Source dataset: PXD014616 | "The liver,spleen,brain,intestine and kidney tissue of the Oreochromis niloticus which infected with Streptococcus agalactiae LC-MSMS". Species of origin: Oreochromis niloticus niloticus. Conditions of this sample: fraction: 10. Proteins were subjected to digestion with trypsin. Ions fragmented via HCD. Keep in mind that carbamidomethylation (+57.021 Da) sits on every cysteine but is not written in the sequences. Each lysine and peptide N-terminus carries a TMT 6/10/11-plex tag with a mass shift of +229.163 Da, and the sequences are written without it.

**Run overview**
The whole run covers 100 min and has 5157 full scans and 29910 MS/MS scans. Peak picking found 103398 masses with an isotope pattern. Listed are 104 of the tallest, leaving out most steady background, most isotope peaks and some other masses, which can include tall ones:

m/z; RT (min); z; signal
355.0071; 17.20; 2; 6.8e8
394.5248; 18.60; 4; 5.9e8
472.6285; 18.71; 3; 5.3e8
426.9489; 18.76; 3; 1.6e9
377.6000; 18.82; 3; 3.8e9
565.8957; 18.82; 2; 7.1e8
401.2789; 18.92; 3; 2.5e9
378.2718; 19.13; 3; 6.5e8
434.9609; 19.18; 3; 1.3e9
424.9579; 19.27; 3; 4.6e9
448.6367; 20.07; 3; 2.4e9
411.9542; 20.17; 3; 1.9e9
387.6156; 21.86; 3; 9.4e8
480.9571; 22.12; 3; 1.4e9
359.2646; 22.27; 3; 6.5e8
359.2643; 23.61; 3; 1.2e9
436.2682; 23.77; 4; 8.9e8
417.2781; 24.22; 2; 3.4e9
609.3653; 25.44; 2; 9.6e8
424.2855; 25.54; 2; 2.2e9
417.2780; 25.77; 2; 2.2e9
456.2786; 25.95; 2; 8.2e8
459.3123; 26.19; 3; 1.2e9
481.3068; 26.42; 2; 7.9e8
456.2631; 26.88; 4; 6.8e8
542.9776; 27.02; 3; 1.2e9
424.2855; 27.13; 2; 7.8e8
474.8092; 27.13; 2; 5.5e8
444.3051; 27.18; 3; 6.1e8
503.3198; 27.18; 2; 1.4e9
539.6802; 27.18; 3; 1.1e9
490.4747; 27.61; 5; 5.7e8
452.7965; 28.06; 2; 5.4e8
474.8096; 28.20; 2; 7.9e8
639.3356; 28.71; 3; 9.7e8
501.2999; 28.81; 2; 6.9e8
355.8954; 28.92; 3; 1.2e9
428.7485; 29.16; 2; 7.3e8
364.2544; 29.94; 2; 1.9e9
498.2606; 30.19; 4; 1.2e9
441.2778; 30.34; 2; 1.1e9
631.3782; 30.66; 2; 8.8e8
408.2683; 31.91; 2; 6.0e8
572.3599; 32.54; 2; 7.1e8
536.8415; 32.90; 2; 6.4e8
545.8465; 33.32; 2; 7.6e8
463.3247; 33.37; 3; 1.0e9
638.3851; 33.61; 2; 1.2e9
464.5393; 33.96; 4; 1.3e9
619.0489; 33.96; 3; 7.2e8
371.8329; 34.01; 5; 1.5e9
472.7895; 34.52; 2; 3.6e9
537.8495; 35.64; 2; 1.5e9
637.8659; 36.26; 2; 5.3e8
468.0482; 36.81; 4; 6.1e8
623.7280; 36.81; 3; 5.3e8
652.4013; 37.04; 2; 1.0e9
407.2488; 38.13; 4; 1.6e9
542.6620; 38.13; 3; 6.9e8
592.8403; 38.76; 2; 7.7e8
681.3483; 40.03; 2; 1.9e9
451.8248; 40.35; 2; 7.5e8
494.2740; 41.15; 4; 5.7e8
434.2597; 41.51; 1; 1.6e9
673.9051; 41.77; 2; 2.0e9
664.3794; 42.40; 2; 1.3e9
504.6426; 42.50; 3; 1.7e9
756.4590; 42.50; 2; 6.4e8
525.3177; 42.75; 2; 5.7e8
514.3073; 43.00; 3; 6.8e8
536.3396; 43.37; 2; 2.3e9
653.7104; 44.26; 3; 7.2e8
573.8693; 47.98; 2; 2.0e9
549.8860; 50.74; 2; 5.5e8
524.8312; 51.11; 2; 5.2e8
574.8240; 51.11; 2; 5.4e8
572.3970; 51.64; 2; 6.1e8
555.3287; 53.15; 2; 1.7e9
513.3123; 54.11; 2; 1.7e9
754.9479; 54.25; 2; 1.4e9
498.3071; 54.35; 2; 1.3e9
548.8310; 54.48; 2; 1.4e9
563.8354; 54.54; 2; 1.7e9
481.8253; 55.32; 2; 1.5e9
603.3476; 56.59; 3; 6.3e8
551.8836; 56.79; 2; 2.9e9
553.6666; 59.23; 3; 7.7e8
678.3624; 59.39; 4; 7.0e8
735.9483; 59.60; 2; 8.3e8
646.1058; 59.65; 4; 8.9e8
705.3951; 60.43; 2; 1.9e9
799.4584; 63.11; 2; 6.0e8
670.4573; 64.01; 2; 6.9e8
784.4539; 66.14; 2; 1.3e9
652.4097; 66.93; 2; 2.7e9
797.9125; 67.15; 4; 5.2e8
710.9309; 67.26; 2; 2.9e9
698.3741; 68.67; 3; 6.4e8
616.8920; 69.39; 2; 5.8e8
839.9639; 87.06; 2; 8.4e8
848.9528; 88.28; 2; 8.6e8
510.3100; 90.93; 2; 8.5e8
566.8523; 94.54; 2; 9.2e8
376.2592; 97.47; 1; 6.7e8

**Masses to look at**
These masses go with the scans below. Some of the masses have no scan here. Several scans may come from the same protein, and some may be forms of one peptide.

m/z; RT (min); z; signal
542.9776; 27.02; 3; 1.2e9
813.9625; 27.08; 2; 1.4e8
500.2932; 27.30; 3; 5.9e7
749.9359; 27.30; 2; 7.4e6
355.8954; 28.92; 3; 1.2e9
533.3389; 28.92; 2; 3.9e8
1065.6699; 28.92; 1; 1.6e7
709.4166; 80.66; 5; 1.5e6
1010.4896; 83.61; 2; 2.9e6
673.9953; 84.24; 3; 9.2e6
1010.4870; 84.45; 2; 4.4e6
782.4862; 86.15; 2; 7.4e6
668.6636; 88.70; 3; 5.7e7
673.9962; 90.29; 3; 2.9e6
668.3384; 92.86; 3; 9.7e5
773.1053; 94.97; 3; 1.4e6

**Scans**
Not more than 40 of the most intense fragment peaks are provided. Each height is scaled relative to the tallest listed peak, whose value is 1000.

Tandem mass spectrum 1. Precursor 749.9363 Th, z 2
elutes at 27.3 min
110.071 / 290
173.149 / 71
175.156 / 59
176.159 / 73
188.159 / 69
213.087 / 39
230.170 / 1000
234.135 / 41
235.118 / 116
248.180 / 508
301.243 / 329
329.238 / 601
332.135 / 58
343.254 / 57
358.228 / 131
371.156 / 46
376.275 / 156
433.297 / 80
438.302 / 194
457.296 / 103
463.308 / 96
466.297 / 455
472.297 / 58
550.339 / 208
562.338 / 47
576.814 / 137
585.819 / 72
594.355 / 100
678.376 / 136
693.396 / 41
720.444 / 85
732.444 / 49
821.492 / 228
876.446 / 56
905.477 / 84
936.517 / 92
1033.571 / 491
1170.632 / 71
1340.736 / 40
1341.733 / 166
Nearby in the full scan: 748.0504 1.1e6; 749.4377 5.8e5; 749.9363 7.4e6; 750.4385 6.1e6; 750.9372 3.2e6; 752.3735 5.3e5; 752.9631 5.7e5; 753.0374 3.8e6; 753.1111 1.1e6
Best hit: VHPDTGISSK [0.99]
Protein: Histone H2B (I3K8S3)
What each peak is:
ion	m/z
y1 +K	376.275
y2 +S	463.308
y3 +S	550.339
y5 +GI	720.444
y6 +T	821.492
y7 +D	936.517
y8 +P	1033.571
y9 +H	1170.632
y9^2	585.819
b1 +V	329.238
b2 +H	466.297
b4 +PD	678.376
y9-H2O^2	576.814
a1	301.243
a2	438.302
internal-PD	213.087
internal-HP	235.118
internal-PDTG	371.156
immonium H	110.071
intact tag	230.170

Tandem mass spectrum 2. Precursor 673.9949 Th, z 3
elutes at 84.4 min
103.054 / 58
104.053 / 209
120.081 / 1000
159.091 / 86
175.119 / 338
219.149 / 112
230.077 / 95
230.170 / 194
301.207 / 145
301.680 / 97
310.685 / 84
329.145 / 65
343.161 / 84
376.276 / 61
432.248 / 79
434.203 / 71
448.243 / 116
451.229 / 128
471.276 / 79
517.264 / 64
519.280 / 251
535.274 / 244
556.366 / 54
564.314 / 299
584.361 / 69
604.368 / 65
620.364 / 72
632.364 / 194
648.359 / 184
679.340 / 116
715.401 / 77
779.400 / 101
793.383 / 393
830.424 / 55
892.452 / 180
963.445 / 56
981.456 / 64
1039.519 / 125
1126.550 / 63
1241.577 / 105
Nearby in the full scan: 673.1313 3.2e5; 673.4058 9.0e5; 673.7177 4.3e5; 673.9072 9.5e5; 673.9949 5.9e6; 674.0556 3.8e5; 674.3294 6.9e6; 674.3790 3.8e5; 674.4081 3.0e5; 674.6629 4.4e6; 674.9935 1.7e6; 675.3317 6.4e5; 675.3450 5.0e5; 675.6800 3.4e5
Best hit: AM[Oxidation]SIMN[Deamidated]SFVNDIFER [0.65]; alternatively AM[Oxidation]SIMN[Deamidated]SFVNDLFER [0.25]; alternatively AMSIM[Oxidation]N[Deamidated]SFVNDIFER [0.10]
Protein: Histone H2B (I3K8S3)
What each peak is for the first candidate:
ion	m/z
y1 +R	175.119
y3 +FE	451.229
y4 +I	564.314
y5 +D	679.340
y6 +N	793.383
y7 +V	892.452
y8 +F	1039.519
y9 +S	1126.550
y10 +N[Deamidated]	1241.577
b1 +A	301.207
b2 +M[Oxidation]	448.243
b3 +S	535.274
b4 +I	648.359
b5 +M	779.400
b7 +N[Deamidated]S	981.456
y3-NH3	434.203
b3-CH4SO	471.276
b3-H2O	517.264
b4-CH4SO	584.361
b5-CH4SO	715.401
b6-CH4SO	830.424
b7-H2O	963.445
a4	620.364
internal-ND	230.077
internal-VND	329.145
internal-NDI	343.161
immonium M	104.053
immonium F	120.081
intact tag	230.170

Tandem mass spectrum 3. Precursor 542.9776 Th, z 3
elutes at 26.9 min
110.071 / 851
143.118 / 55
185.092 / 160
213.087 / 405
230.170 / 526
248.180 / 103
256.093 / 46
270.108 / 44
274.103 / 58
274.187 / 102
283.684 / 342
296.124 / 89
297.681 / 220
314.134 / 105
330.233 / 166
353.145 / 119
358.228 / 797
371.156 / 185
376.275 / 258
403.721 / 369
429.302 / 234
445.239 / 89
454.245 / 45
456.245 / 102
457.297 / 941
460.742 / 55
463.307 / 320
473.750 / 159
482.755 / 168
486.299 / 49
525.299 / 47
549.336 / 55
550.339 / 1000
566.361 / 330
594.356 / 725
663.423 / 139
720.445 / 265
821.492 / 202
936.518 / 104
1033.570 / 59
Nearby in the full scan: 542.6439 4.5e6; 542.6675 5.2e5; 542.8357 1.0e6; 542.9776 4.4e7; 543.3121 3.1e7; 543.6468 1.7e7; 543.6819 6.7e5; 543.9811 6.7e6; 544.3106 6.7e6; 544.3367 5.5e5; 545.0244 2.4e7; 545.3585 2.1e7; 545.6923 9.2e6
Compared with scan 1, the neutral mass is about 128.05 Da heavier. Shared peaks include that scan's y1, y2, y3, y5, y6, y7 and y8. Shifted by that mass: that scan's b1 to 457.297 (b2 here), b2 to 594.356 (b3 here).
Best hit: QVHPDTGISSK [0.99]
Protein: Histone H2B (I3K8S3)
What each peak is:
ion	m/z
y1 +K	376.275
y2 +S	463.307
y3 +S	550.339
y4 +I	663.423
y5 +G	720.445
y6 +T	821.492
y7 +D	936.518
y8 +P	1033.570
b1 +Q	358.228
b2 +V	457.297
b3 +H	594.356
b3^2	297.681
b5^2 +PD	403.721
b6^2 +T	454.245
b7^2 +G	482.755
b6-H2O^2	445.239
b7-H2O^2	473.750
a1	330.233
a2	429.302
a3	566.361
internal-PD-CO	185.092
internal-PD	213.087
internal-DTG-H2O	256.093
internal-DTG	274.103
internal-PDT-H2O	296.124
internal-PDT	314.134
internal-PDTG	371.156
immonium H	110.071
intact tag	230.170

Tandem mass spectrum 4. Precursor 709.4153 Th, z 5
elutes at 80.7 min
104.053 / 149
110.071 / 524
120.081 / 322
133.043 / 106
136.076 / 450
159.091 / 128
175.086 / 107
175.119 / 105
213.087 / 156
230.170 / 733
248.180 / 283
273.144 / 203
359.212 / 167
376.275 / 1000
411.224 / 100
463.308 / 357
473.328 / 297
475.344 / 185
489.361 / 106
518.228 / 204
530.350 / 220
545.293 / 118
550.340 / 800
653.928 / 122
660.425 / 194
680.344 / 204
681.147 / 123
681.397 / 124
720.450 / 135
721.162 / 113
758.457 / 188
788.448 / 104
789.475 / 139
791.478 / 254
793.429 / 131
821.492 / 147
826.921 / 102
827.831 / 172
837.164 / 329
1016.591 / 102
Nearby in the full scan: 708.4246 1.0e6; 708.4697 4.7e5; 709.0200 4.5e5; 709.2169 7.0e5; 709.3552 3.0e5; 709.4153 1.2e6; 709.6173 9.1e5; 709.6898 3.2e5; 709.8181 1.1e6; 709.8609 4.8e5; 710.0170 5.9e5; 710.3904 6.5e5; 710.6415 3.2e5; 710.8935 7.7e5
Best hit: ESYAIYVYKVLKQVHPDTGISSK at M+1 [0.98]
Protein: Histone H2B (I3K8S3)
What each peak is:
ion	m/z
y1 +K	376.275
y2 +S	463.308
y3 +S	550.340
y5 +GI	720.450
y6 +T	821.492
b1 +E	359.212
b4 +SYA	680.344
b5 +I	793.429
b9^2	788.448
b13^3	758.457
b14^3 +V	791.478
b15^3 +H	837.164
internal-PD	213.087
immonium H	110.071
immonium Y	136.076
intact tag	230.170

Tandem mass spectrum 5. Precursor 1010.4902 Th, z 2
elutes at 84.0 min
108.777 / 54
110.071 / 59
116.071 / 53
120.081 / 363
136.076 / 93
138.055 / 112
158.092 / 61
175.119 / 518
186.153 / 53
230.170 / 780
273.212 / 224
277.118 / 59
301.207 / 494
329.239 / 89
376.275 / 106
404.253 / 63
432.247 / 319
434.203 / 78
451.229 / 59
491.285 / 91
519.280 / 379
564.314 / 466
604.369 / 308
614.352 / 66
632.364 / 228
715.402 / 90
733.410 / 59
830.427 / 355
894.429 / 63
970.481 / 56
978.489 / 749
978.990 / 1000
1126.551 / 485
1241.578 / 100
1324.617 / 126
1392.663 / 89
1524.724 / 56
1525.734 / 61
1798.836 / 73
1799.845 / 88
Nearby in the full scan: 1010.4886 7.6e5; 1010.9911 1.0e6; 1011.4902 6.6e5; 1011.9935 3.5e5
Best hit: AMSIM[Oxidation]N[Deamidated]SFVNDIFER [0.70]; alternatively AMSIM[Oxidation]N[Deamidated]SFVNDLFER [0.25]
These differ only by I and L, which have the same mass.
Protein: Histone H2B (I3K8S3)
What each peak is for the first candidate:
ion	m/z
y1 +R	175.119
y3 +FE	451.229
y4 +I	564.314
y9	1126.551
y10 +N[Deamidated]	1241.578
b1 +A	301.207
b2 +M	432.247
b3 +S	519.280
b4 +I	632.364
b6 +M[Oxidation]N[Deamidated]	894.429
y1-NH3	158.092
y3-NH3	434.203
y13-CH4SO	1524.724
b4-H2O	614.352
b5-CH4SO	715.402
b6-CH4SO	830.427
b10-NH3	1324.617
b11-CH4SO	1392.663
a1	273.212
a2	404.253
a3	491.285
a4	604.369
prec-CH4SO^2	978.489
internal-FE	277.118
immonium F	120.081
intact tag	230.170
prec-CH4SO^2 M+1	978.990
y13-CH4SO M+1	1525.734

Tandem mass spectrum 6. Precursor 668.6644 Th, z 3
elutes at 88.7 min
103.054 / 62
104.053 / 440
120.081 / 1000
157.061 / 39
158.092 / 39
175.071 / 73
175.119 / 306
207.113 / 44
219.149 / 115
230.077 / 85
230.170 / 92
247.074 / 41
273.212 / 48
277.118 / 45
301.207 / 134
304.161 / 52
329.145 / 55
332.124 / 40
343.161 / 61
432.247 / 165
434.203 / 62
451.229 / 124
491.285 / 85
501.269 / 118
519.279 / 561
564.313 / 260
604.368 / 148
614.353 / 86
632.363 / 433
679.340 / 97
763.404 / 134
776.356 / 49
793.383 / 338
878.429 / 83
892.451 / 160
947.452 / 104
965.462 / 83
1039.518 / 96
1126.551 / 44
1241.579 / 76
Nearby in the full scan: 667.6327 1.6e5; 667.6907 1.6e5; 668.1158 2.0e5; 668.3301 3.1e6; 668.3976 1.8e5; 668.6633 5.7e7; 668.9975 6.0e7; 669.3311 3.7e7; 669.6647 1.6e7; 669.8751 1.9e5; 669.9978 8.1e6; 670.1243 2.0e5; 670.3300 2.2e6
Best hit: AMSIMN[Deamidated]SFVNDIFER [0.70]; alternatively AMSIMN[Deamidated]SFVNDLFER [0.25]
These differ only by I and L, which have the same mass.
Protein: Histone H2B (I3K8S3)
What each peak is for the first candidate:
ion	m/z
y1 +R	175.119
y2 +E	304.161
y3 +F	451.229
y4 +I	564.313
y5 +D	679.340
y6 +N	793.383
y7 +V	892.451
y8 +F	1039.518
y9 +S	1126.551
y10 +N[Deamidated]	1241.579
b1 +A	301.207
b2 +M	432.247
b3 +S	519.279
b4 +I	632.363
b5 +M	763.404
b6 +N[Deamidated]	878.429
b7 +S	965.462
y1-NH3	158.092
y3-NH3	434.203
y6-NH3	776.356
b3-H2O	501.269
b4-H2O	614.353
b7-H2O	947.452
a1	273.212
a3	491.285
a4	604.368
internal-ND	230.077
internal-MN[Deamidated]	247.074
internal-FE	277.118
internal-VND	329.145
internal-NDI	343.161
immonium M	104.053
immonium F	120.081
intact tag	230.170

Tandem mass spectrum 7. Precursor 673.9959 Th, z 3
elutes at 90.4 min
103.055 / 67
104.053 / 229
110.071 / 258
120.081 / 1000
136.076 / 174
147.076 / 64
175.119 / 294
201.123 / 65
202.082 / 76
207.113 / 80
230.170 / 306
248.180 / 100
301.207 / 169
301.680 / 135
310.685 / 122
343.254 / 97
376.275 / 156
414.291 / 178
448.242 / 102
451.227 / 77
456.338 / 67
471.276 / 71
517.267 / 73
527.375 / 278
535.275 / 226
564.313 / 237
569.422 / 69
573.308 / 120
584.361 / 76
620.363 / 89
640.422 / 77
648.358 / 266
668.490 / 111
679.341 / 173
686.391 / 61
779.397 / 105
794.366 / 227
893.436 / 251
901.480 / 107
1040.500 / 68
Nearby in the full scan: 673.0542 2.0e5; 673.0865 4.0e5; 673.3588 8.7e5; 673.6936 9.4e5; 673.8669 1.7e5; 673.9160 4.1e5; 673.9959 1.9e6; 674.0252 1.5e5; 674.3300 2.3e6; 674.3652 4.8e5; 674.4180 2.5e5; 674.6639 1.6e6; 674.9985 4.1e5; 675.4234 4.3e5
Best hit: AM[Oxidation]SIMNSFVN[Deamidated]DIFER [0.70]; alternatively AM[Oxidation]SIMNSFVN[Deamidated]DLFER [0.25]
These differ only by I and L, which have the same mass.
Protein: Histone H2B (I3K8S3)
What each peak is for the first candidate:
ion	m/z
y1 +R	175.119
y3 +FE	451.227
y4 +I	564.313
y5 +D	679.341
y6 +N[Deamidated]	794.366
y8 +FV	1040.500
b1 +A	301.207
b2 +M[Oxidation]	448.242
b3 +S	535.275
b4 +I	648.358
b5 +M	779.397
b6 +N	893.436
b3-CH4SO	471.276
b3-H2O	517.267
b4-CH4SO	584.361
a4	620.363
internal-SI	201.123
internal-NS	202.082
immonium M	104.053
immonium F	120.081
intact tag	230.170

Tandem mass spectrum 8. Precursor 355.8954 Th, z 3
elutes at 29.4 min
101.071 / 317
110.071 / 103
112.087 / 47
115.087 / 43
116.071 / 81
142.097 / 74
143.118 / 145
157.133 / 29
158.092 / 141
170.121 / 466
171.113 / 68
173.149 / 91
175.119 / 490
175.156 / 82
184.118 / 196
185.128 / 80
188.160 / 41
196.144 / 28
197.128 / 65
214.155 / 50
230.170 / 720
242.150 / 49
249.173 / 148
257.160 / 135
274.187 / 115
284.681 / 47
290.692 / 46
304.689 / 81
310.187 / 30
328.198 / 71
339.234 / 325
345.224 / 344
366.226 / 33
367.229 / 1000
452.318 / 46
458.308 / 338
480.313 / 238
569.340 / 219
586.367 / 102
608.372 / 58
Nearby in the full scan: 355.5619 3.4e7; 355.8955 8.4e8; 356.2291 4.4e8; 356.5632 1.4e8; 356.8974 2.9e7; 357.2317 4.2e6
Best hit: HLQLAVR [0.99]
Protein: Histone H2B (I3K8S3)
What each peak is:
ion	m/z
y1 +R	175.119
y2 +V	274.187
y3 +A	345.224
y4 +L	458.308
y5 +Q	586.367
b1 +H	367.229
b1^2	184.118
b2 +L	480.313
b3 +Q	608.372
b3^2	304.689
y1-NH3	158.092
y2-NH3	257.160
y3-NH3	328.198
y5-NH3	569.340
a1	339.234
a2	452.318
internal-AV-CO	143.118
internal-LA-CO	157.133
internal-AV	171.113
internal-LA	185.128
internal-LQ-CO	214.155
internal-LQ	242.150
immonium Q	101.071
immonium H	110.071
immonium R-NH3	112.087
intact tag	230.170

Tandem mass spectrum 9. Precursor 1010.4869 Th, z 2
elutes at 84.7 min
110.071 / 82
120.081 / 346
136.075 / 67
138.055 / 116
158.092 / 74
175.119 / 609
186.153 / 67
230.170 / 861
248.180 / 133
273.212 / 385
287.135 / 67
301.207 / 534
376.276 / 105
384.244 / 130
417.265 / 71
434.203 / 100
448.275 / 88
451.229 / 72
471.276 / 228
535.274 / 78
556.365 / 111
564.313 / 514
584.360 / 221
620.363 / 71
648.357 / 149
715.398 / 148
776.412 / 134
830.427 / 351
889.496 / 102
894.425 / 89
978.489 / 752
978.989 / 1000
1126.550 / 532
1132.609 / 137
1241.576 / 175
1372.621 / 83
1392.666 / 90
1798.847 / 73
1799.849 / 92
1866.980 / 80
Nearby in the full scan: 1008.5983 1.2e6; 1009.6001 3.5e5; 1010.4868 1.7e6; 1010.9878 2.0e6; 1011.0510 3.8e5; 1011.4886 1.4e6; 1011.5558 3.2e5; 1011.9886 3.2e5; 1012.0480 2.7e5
Best hit: AM[Oxidation]SIMN[Deamidated]SFVNDIFER [0.70]; alternatively AM[Oxidation]SIMN[Deamidated]SFVNDLFER [0.25]
These differ only by I and L, which have the same mass.
Protein: Histone H2B (I3K8S3)
What each peak is for the first candidate:
ion	m/z
y1 +R	175.119
y3 +FE	451.229
y4 +I	564.313
y9	1126.550
y10 +N[Deamidated]	1241.576
y11 +M	1372.621
b1 +A	301.207
b3 +M[Oxidation]S	535.274
b4 +I	648.357
b6 +MN[Deamidated]	894.425
y1-NH3	158.092
y2-NH3	287.135
y3-NH3	434.203
b2-CH4SO	384.244
b3-CH4SO	471.276
b4-CH4SO	584.360
b5-CH4SO	715.398
b6-CH4SO	830.427
b11-CH4SO	1392.666
a1	273.212
a4	620.363
prec-CH4SO^2	978.489
immonium F	120.081
intact tag	230.170
prec-CH4SO^2 M+1	978.989

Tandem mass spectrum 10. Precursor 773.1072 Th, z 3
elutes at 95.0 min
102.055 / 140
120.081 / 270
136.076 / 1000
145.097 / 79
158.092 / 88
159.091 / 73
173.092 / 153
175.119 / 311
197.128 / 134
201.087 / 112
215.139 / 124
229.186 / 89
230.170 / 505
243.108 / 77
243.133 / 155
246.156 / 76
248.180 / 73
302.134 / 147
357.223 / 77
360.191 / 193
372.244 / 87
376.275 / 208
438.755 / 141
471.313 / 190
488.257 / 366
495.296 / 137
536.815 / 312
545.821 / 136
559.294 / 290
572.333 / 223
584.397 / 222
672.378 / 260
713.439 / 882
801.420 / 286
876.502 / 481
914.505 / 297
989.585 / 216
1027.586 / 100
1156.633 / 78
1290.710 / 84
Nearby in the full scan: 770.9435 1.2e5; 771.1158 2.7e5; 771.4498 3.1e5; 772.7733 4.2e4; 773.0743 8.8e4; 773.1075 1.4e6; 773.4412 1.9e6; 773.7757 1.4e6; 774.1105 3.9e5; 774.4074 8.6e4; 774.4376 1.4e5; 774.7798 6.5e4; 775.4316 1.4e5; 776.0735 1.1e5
Best hit: AAVLEYLTAEILELAGNAAR [0.99]
Protein: Histone H2B (I3K8S3)
What each peak is:
ion	m/z
y1 +R	175.119
y2 +A	246.156
y5 +GNA	488.257
y6 +A	559.294
y7 +L	672.378
y8 +E	801.420
y9 +L	914.505
y10 +I	1027.586
y11 +E	1156.633
b2 +AA	372.244
b3 +V	471.313
b4 +L	584.397
b5 +E	713.439
b6 +Y	876.502
b7 +L	989.585
b10 +TAE	1290.710
y1-NH3	158.092
internal-TA-CO	145.097
internal-TA	173.092
internal-LT-H2O	197.128
internal-AE	201.087
internal-LT	215.139
internal-AGN	243.108
internal-LE	243.133
internal-TAE	302.134
immonium E	102.055
immonium Y	136.076
intact tag	230.170

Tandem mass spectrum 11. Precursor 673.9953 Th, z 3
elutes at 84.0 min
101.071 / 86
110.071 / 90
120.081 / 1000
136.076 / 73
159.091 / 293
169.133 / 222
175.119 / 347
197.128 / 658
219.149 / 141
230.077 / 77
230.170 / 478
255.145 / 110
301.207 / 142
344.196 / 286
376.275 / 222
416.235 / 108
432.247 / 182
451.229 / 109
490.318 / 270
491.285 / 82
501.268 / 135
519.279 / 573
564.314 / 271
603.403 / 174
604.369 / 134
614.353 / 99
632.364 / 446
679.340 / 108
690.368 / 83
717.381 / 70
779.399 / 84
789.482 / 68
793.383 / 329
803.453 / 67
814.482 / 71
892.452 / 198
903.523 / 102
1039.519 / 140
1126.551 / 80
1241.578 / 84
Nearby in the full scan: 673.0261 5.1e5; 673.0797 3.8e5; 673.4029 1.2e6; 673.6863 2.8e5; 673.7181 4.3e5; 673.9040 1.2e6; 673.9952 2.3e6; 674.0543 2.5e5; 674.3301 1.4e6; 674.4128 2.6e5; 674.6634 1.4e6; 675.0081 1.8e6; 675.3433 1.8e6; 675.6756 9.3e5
Best hit: AMSIM[Oxidation]N[Deamidated]SFVNDIFER [0.70]; alternatively AMSIM[Oxidation]N[Deamidated]SFVNDLFER [0.25]
These differ only by I and L, which have the same mass.
Protein: Histone H2B (I3K8S3)
What each peak is for the first candidate:
ion	m/z
y1 +R	175.119
y3 +FE	451.229
y4 +I	564.314
y5 +D	679.340
y6 +N	793.383
y7 +V	892.452
y8 +F	1039.519
y9 +S	1126.551
y10 +N[Deamidated]	1241.578
b1 +A	301.207
b2 +M	432.247
b3 +S	519.279
b4 +I	632.364
b5 +M[Oxidation]	779.399
b3-H2O	501.268
b4-H2O	614.353
a3	491.285
a4	604.369
internal-ND	230.077
immonium F	120.081
intact tag	230.170

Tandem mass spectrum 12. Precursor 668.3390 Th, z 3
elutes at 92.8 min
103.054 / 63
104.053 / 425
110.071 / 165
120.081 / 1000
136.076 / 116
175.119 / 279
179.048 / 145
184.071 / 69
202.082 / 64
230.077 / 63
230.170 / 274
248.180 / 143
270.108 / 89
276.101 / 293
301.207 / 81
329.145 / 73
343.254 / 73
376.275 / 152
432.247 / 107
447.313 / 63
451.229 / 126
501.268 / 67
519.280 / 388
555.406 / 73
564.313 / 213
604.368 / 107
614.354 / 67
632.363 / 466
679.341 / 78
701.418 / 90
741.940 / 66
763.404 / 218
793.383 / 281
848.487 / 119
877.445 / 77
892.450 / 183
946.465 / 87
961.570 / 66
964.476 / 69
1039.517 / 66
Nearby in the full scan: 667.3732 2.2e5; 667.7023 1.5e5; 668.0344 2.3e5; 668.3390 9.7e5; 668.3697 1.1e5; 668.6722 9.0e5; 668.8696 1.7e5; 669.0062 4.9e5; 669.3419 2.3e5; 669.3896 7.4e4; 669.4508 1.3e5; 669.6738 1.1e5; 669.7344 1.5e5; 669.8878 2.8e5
Best hit: AMSIMNSFVNDIFER [0.80]; alternatively AMSIMNSFVNDLFER [0.15]
These differ only by I and L, which have the same mass.
Protein: Histone H2B (I3K8S3)
What each peak is for the first candidate:
ion	m/z
y1 +R	175.119
y3 +FE	451.229
y4 +I	564.313
y5 +D	679.341
y6 +N	793.383
y7 +V	892.450
y8 +F	1039.517
b1 +A	301.207
b2 +M	432.247
b3 +S	519.280
b4 +I	632.363
b5 +M	763.404
b6 +N	877.445
b7 +S	964.476
b3-H2O	501.268
b4-H2O	614.354
b7-H2O	946.465
a4	604.368
internal-NS-H2O	184.071
internal-NS	202.082
internal-ND	230.077
internal-VND	329.145
immonium M	104.053
immonium F	120.081
intact tag	230.170

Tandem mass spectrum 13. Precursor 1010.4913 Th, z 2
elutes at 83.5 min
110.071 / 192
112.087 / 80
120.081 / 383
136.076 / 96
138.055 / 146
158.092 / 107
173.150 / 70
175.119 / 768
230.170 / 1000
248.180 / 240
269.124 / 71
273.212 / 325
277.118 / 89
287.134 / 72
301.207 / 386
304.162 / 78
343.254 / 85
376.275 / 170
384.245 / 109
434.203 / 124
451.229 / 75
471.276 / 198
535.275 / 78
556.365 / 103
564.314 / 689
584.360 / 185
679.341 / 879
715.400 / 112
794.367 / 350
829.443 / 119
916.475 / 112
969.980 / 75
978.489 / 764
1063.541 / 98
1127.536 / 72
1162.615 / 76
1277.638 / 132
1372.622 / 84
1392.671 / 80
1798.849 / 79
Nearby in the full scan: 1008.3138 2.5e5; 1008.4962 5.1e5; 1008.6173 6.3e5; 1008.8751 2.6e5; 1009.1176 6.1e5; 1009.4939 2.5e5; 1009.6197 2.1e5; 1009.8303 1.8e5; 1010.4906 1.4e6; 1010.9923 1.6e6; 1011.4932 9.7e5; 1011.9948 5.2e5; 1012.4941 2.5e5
Best hit: AM[Oxidation]SIMNSFVN[Deamidated]DIFER [0.70]; alternatively AM[Oxidation]SIMNSFVN[Deamidated]DLFER [0.25]
These differ only by I and L, which have the same mass.
Protein: Histone H2B (I3K8S3)
What each peak is for the first candidate:
ion	m/z
y1 +R	175.119
y2 +E	304.162
y3 +F	451.229
y4 +I	564.314
y5 +D	679.341
y6 +N[Deamidated]	794.367
y11	1372.622
b1 +A	301.207
b3 +M[Oxidation]S	535.275
b8	1127.536
y1-NH3	158.092
y2-NH3	287.134
y3-NH3	434.203
b2-CH4SO	384.245
b3-CH4SO	471.276
b4-CH4SO	584.360
b5-CH4SO	715.400
b6-CH4SO	829.443
b7-CH4SO	916.475
b8-CH4SO	1063.541
b9-CH4SO	1162.615
b10-CH4SO	1277.638
b11-CH4SO	1392.671
a1	273.212
prec-CH4SO^2	978.489
internal-FE	277.118
immonium R-NH3	112.087
immonium F	120.081
intact tag	230.170

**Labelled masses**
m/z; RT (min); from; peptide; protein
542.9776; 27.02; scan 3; QVHPDTGISSK; Histone H2B (I3K8S3)
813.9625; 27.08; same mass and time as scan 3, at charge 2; QVHPDTGISSK; Histone H2B (I3K8S3)
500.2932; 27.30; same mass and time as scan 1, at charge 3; VHPDTGISSK; Histone H2B (I3K8S3)
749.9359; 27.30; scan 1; VHPDTGISSK; Histone H2B (I3K8S3)
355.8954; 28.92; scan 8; HLQLAVR; Histone H2B (I3K8S3)
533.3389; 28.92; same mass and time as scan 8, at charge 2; HLQLAVR; Histone H2B (I3K8S3)
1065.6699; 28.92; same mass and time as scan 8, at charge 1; HLQLAVR; Histone H2B (I3K8S3)
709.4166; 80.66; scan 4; ESYAIYVYKVLKQVHPDTGISSK at M+1; Histone H2B (I3K8S3)
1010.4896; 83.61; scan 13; AM[Oxidation]SIMNSFVN[Deamidated]DIFER (I or L uncertain); Histone H2B (I3K8S3)
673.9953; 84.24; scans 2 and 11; AMSIM[Oxidation]N[Deamidated]SFVNDIFER (I or L uncertain); Histone H2B (I3K8S3)
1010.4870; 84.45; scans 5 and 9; AM[Oxidation]SIMN[Deamidated]SFVNDIFER (I or L uncertain); Histone H2B (I3K8S3)
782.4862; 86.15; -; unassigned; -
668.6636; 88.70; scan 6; AMSIMN[Deamidated]SFVNDIFER (I or L uncertain); Histone H2B (I3K8S3)
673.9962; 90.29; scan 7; AM[Oxidation]SIMNSFVN[Deamidated]DIFER (I or L uncertain); Histone H2B (I3K8S3)
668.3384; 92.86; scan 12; AMSIMNSFVNDIFER (I or L uncertain); Histone H2B (I3K8S3)
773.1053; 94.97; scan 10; AAVLEYLTAEILELAGNAAR; Histone H2B (I3K8S3)

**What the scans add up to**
- Scans 1, 2, 3, 4, 5, 6, 7, 8, 9, 10, 11, 12 and 13: 6 peptides of Histone H2B (I3K8S3). These scans cover residues 64-101, 174-193 and 204-210 of its 249 residues.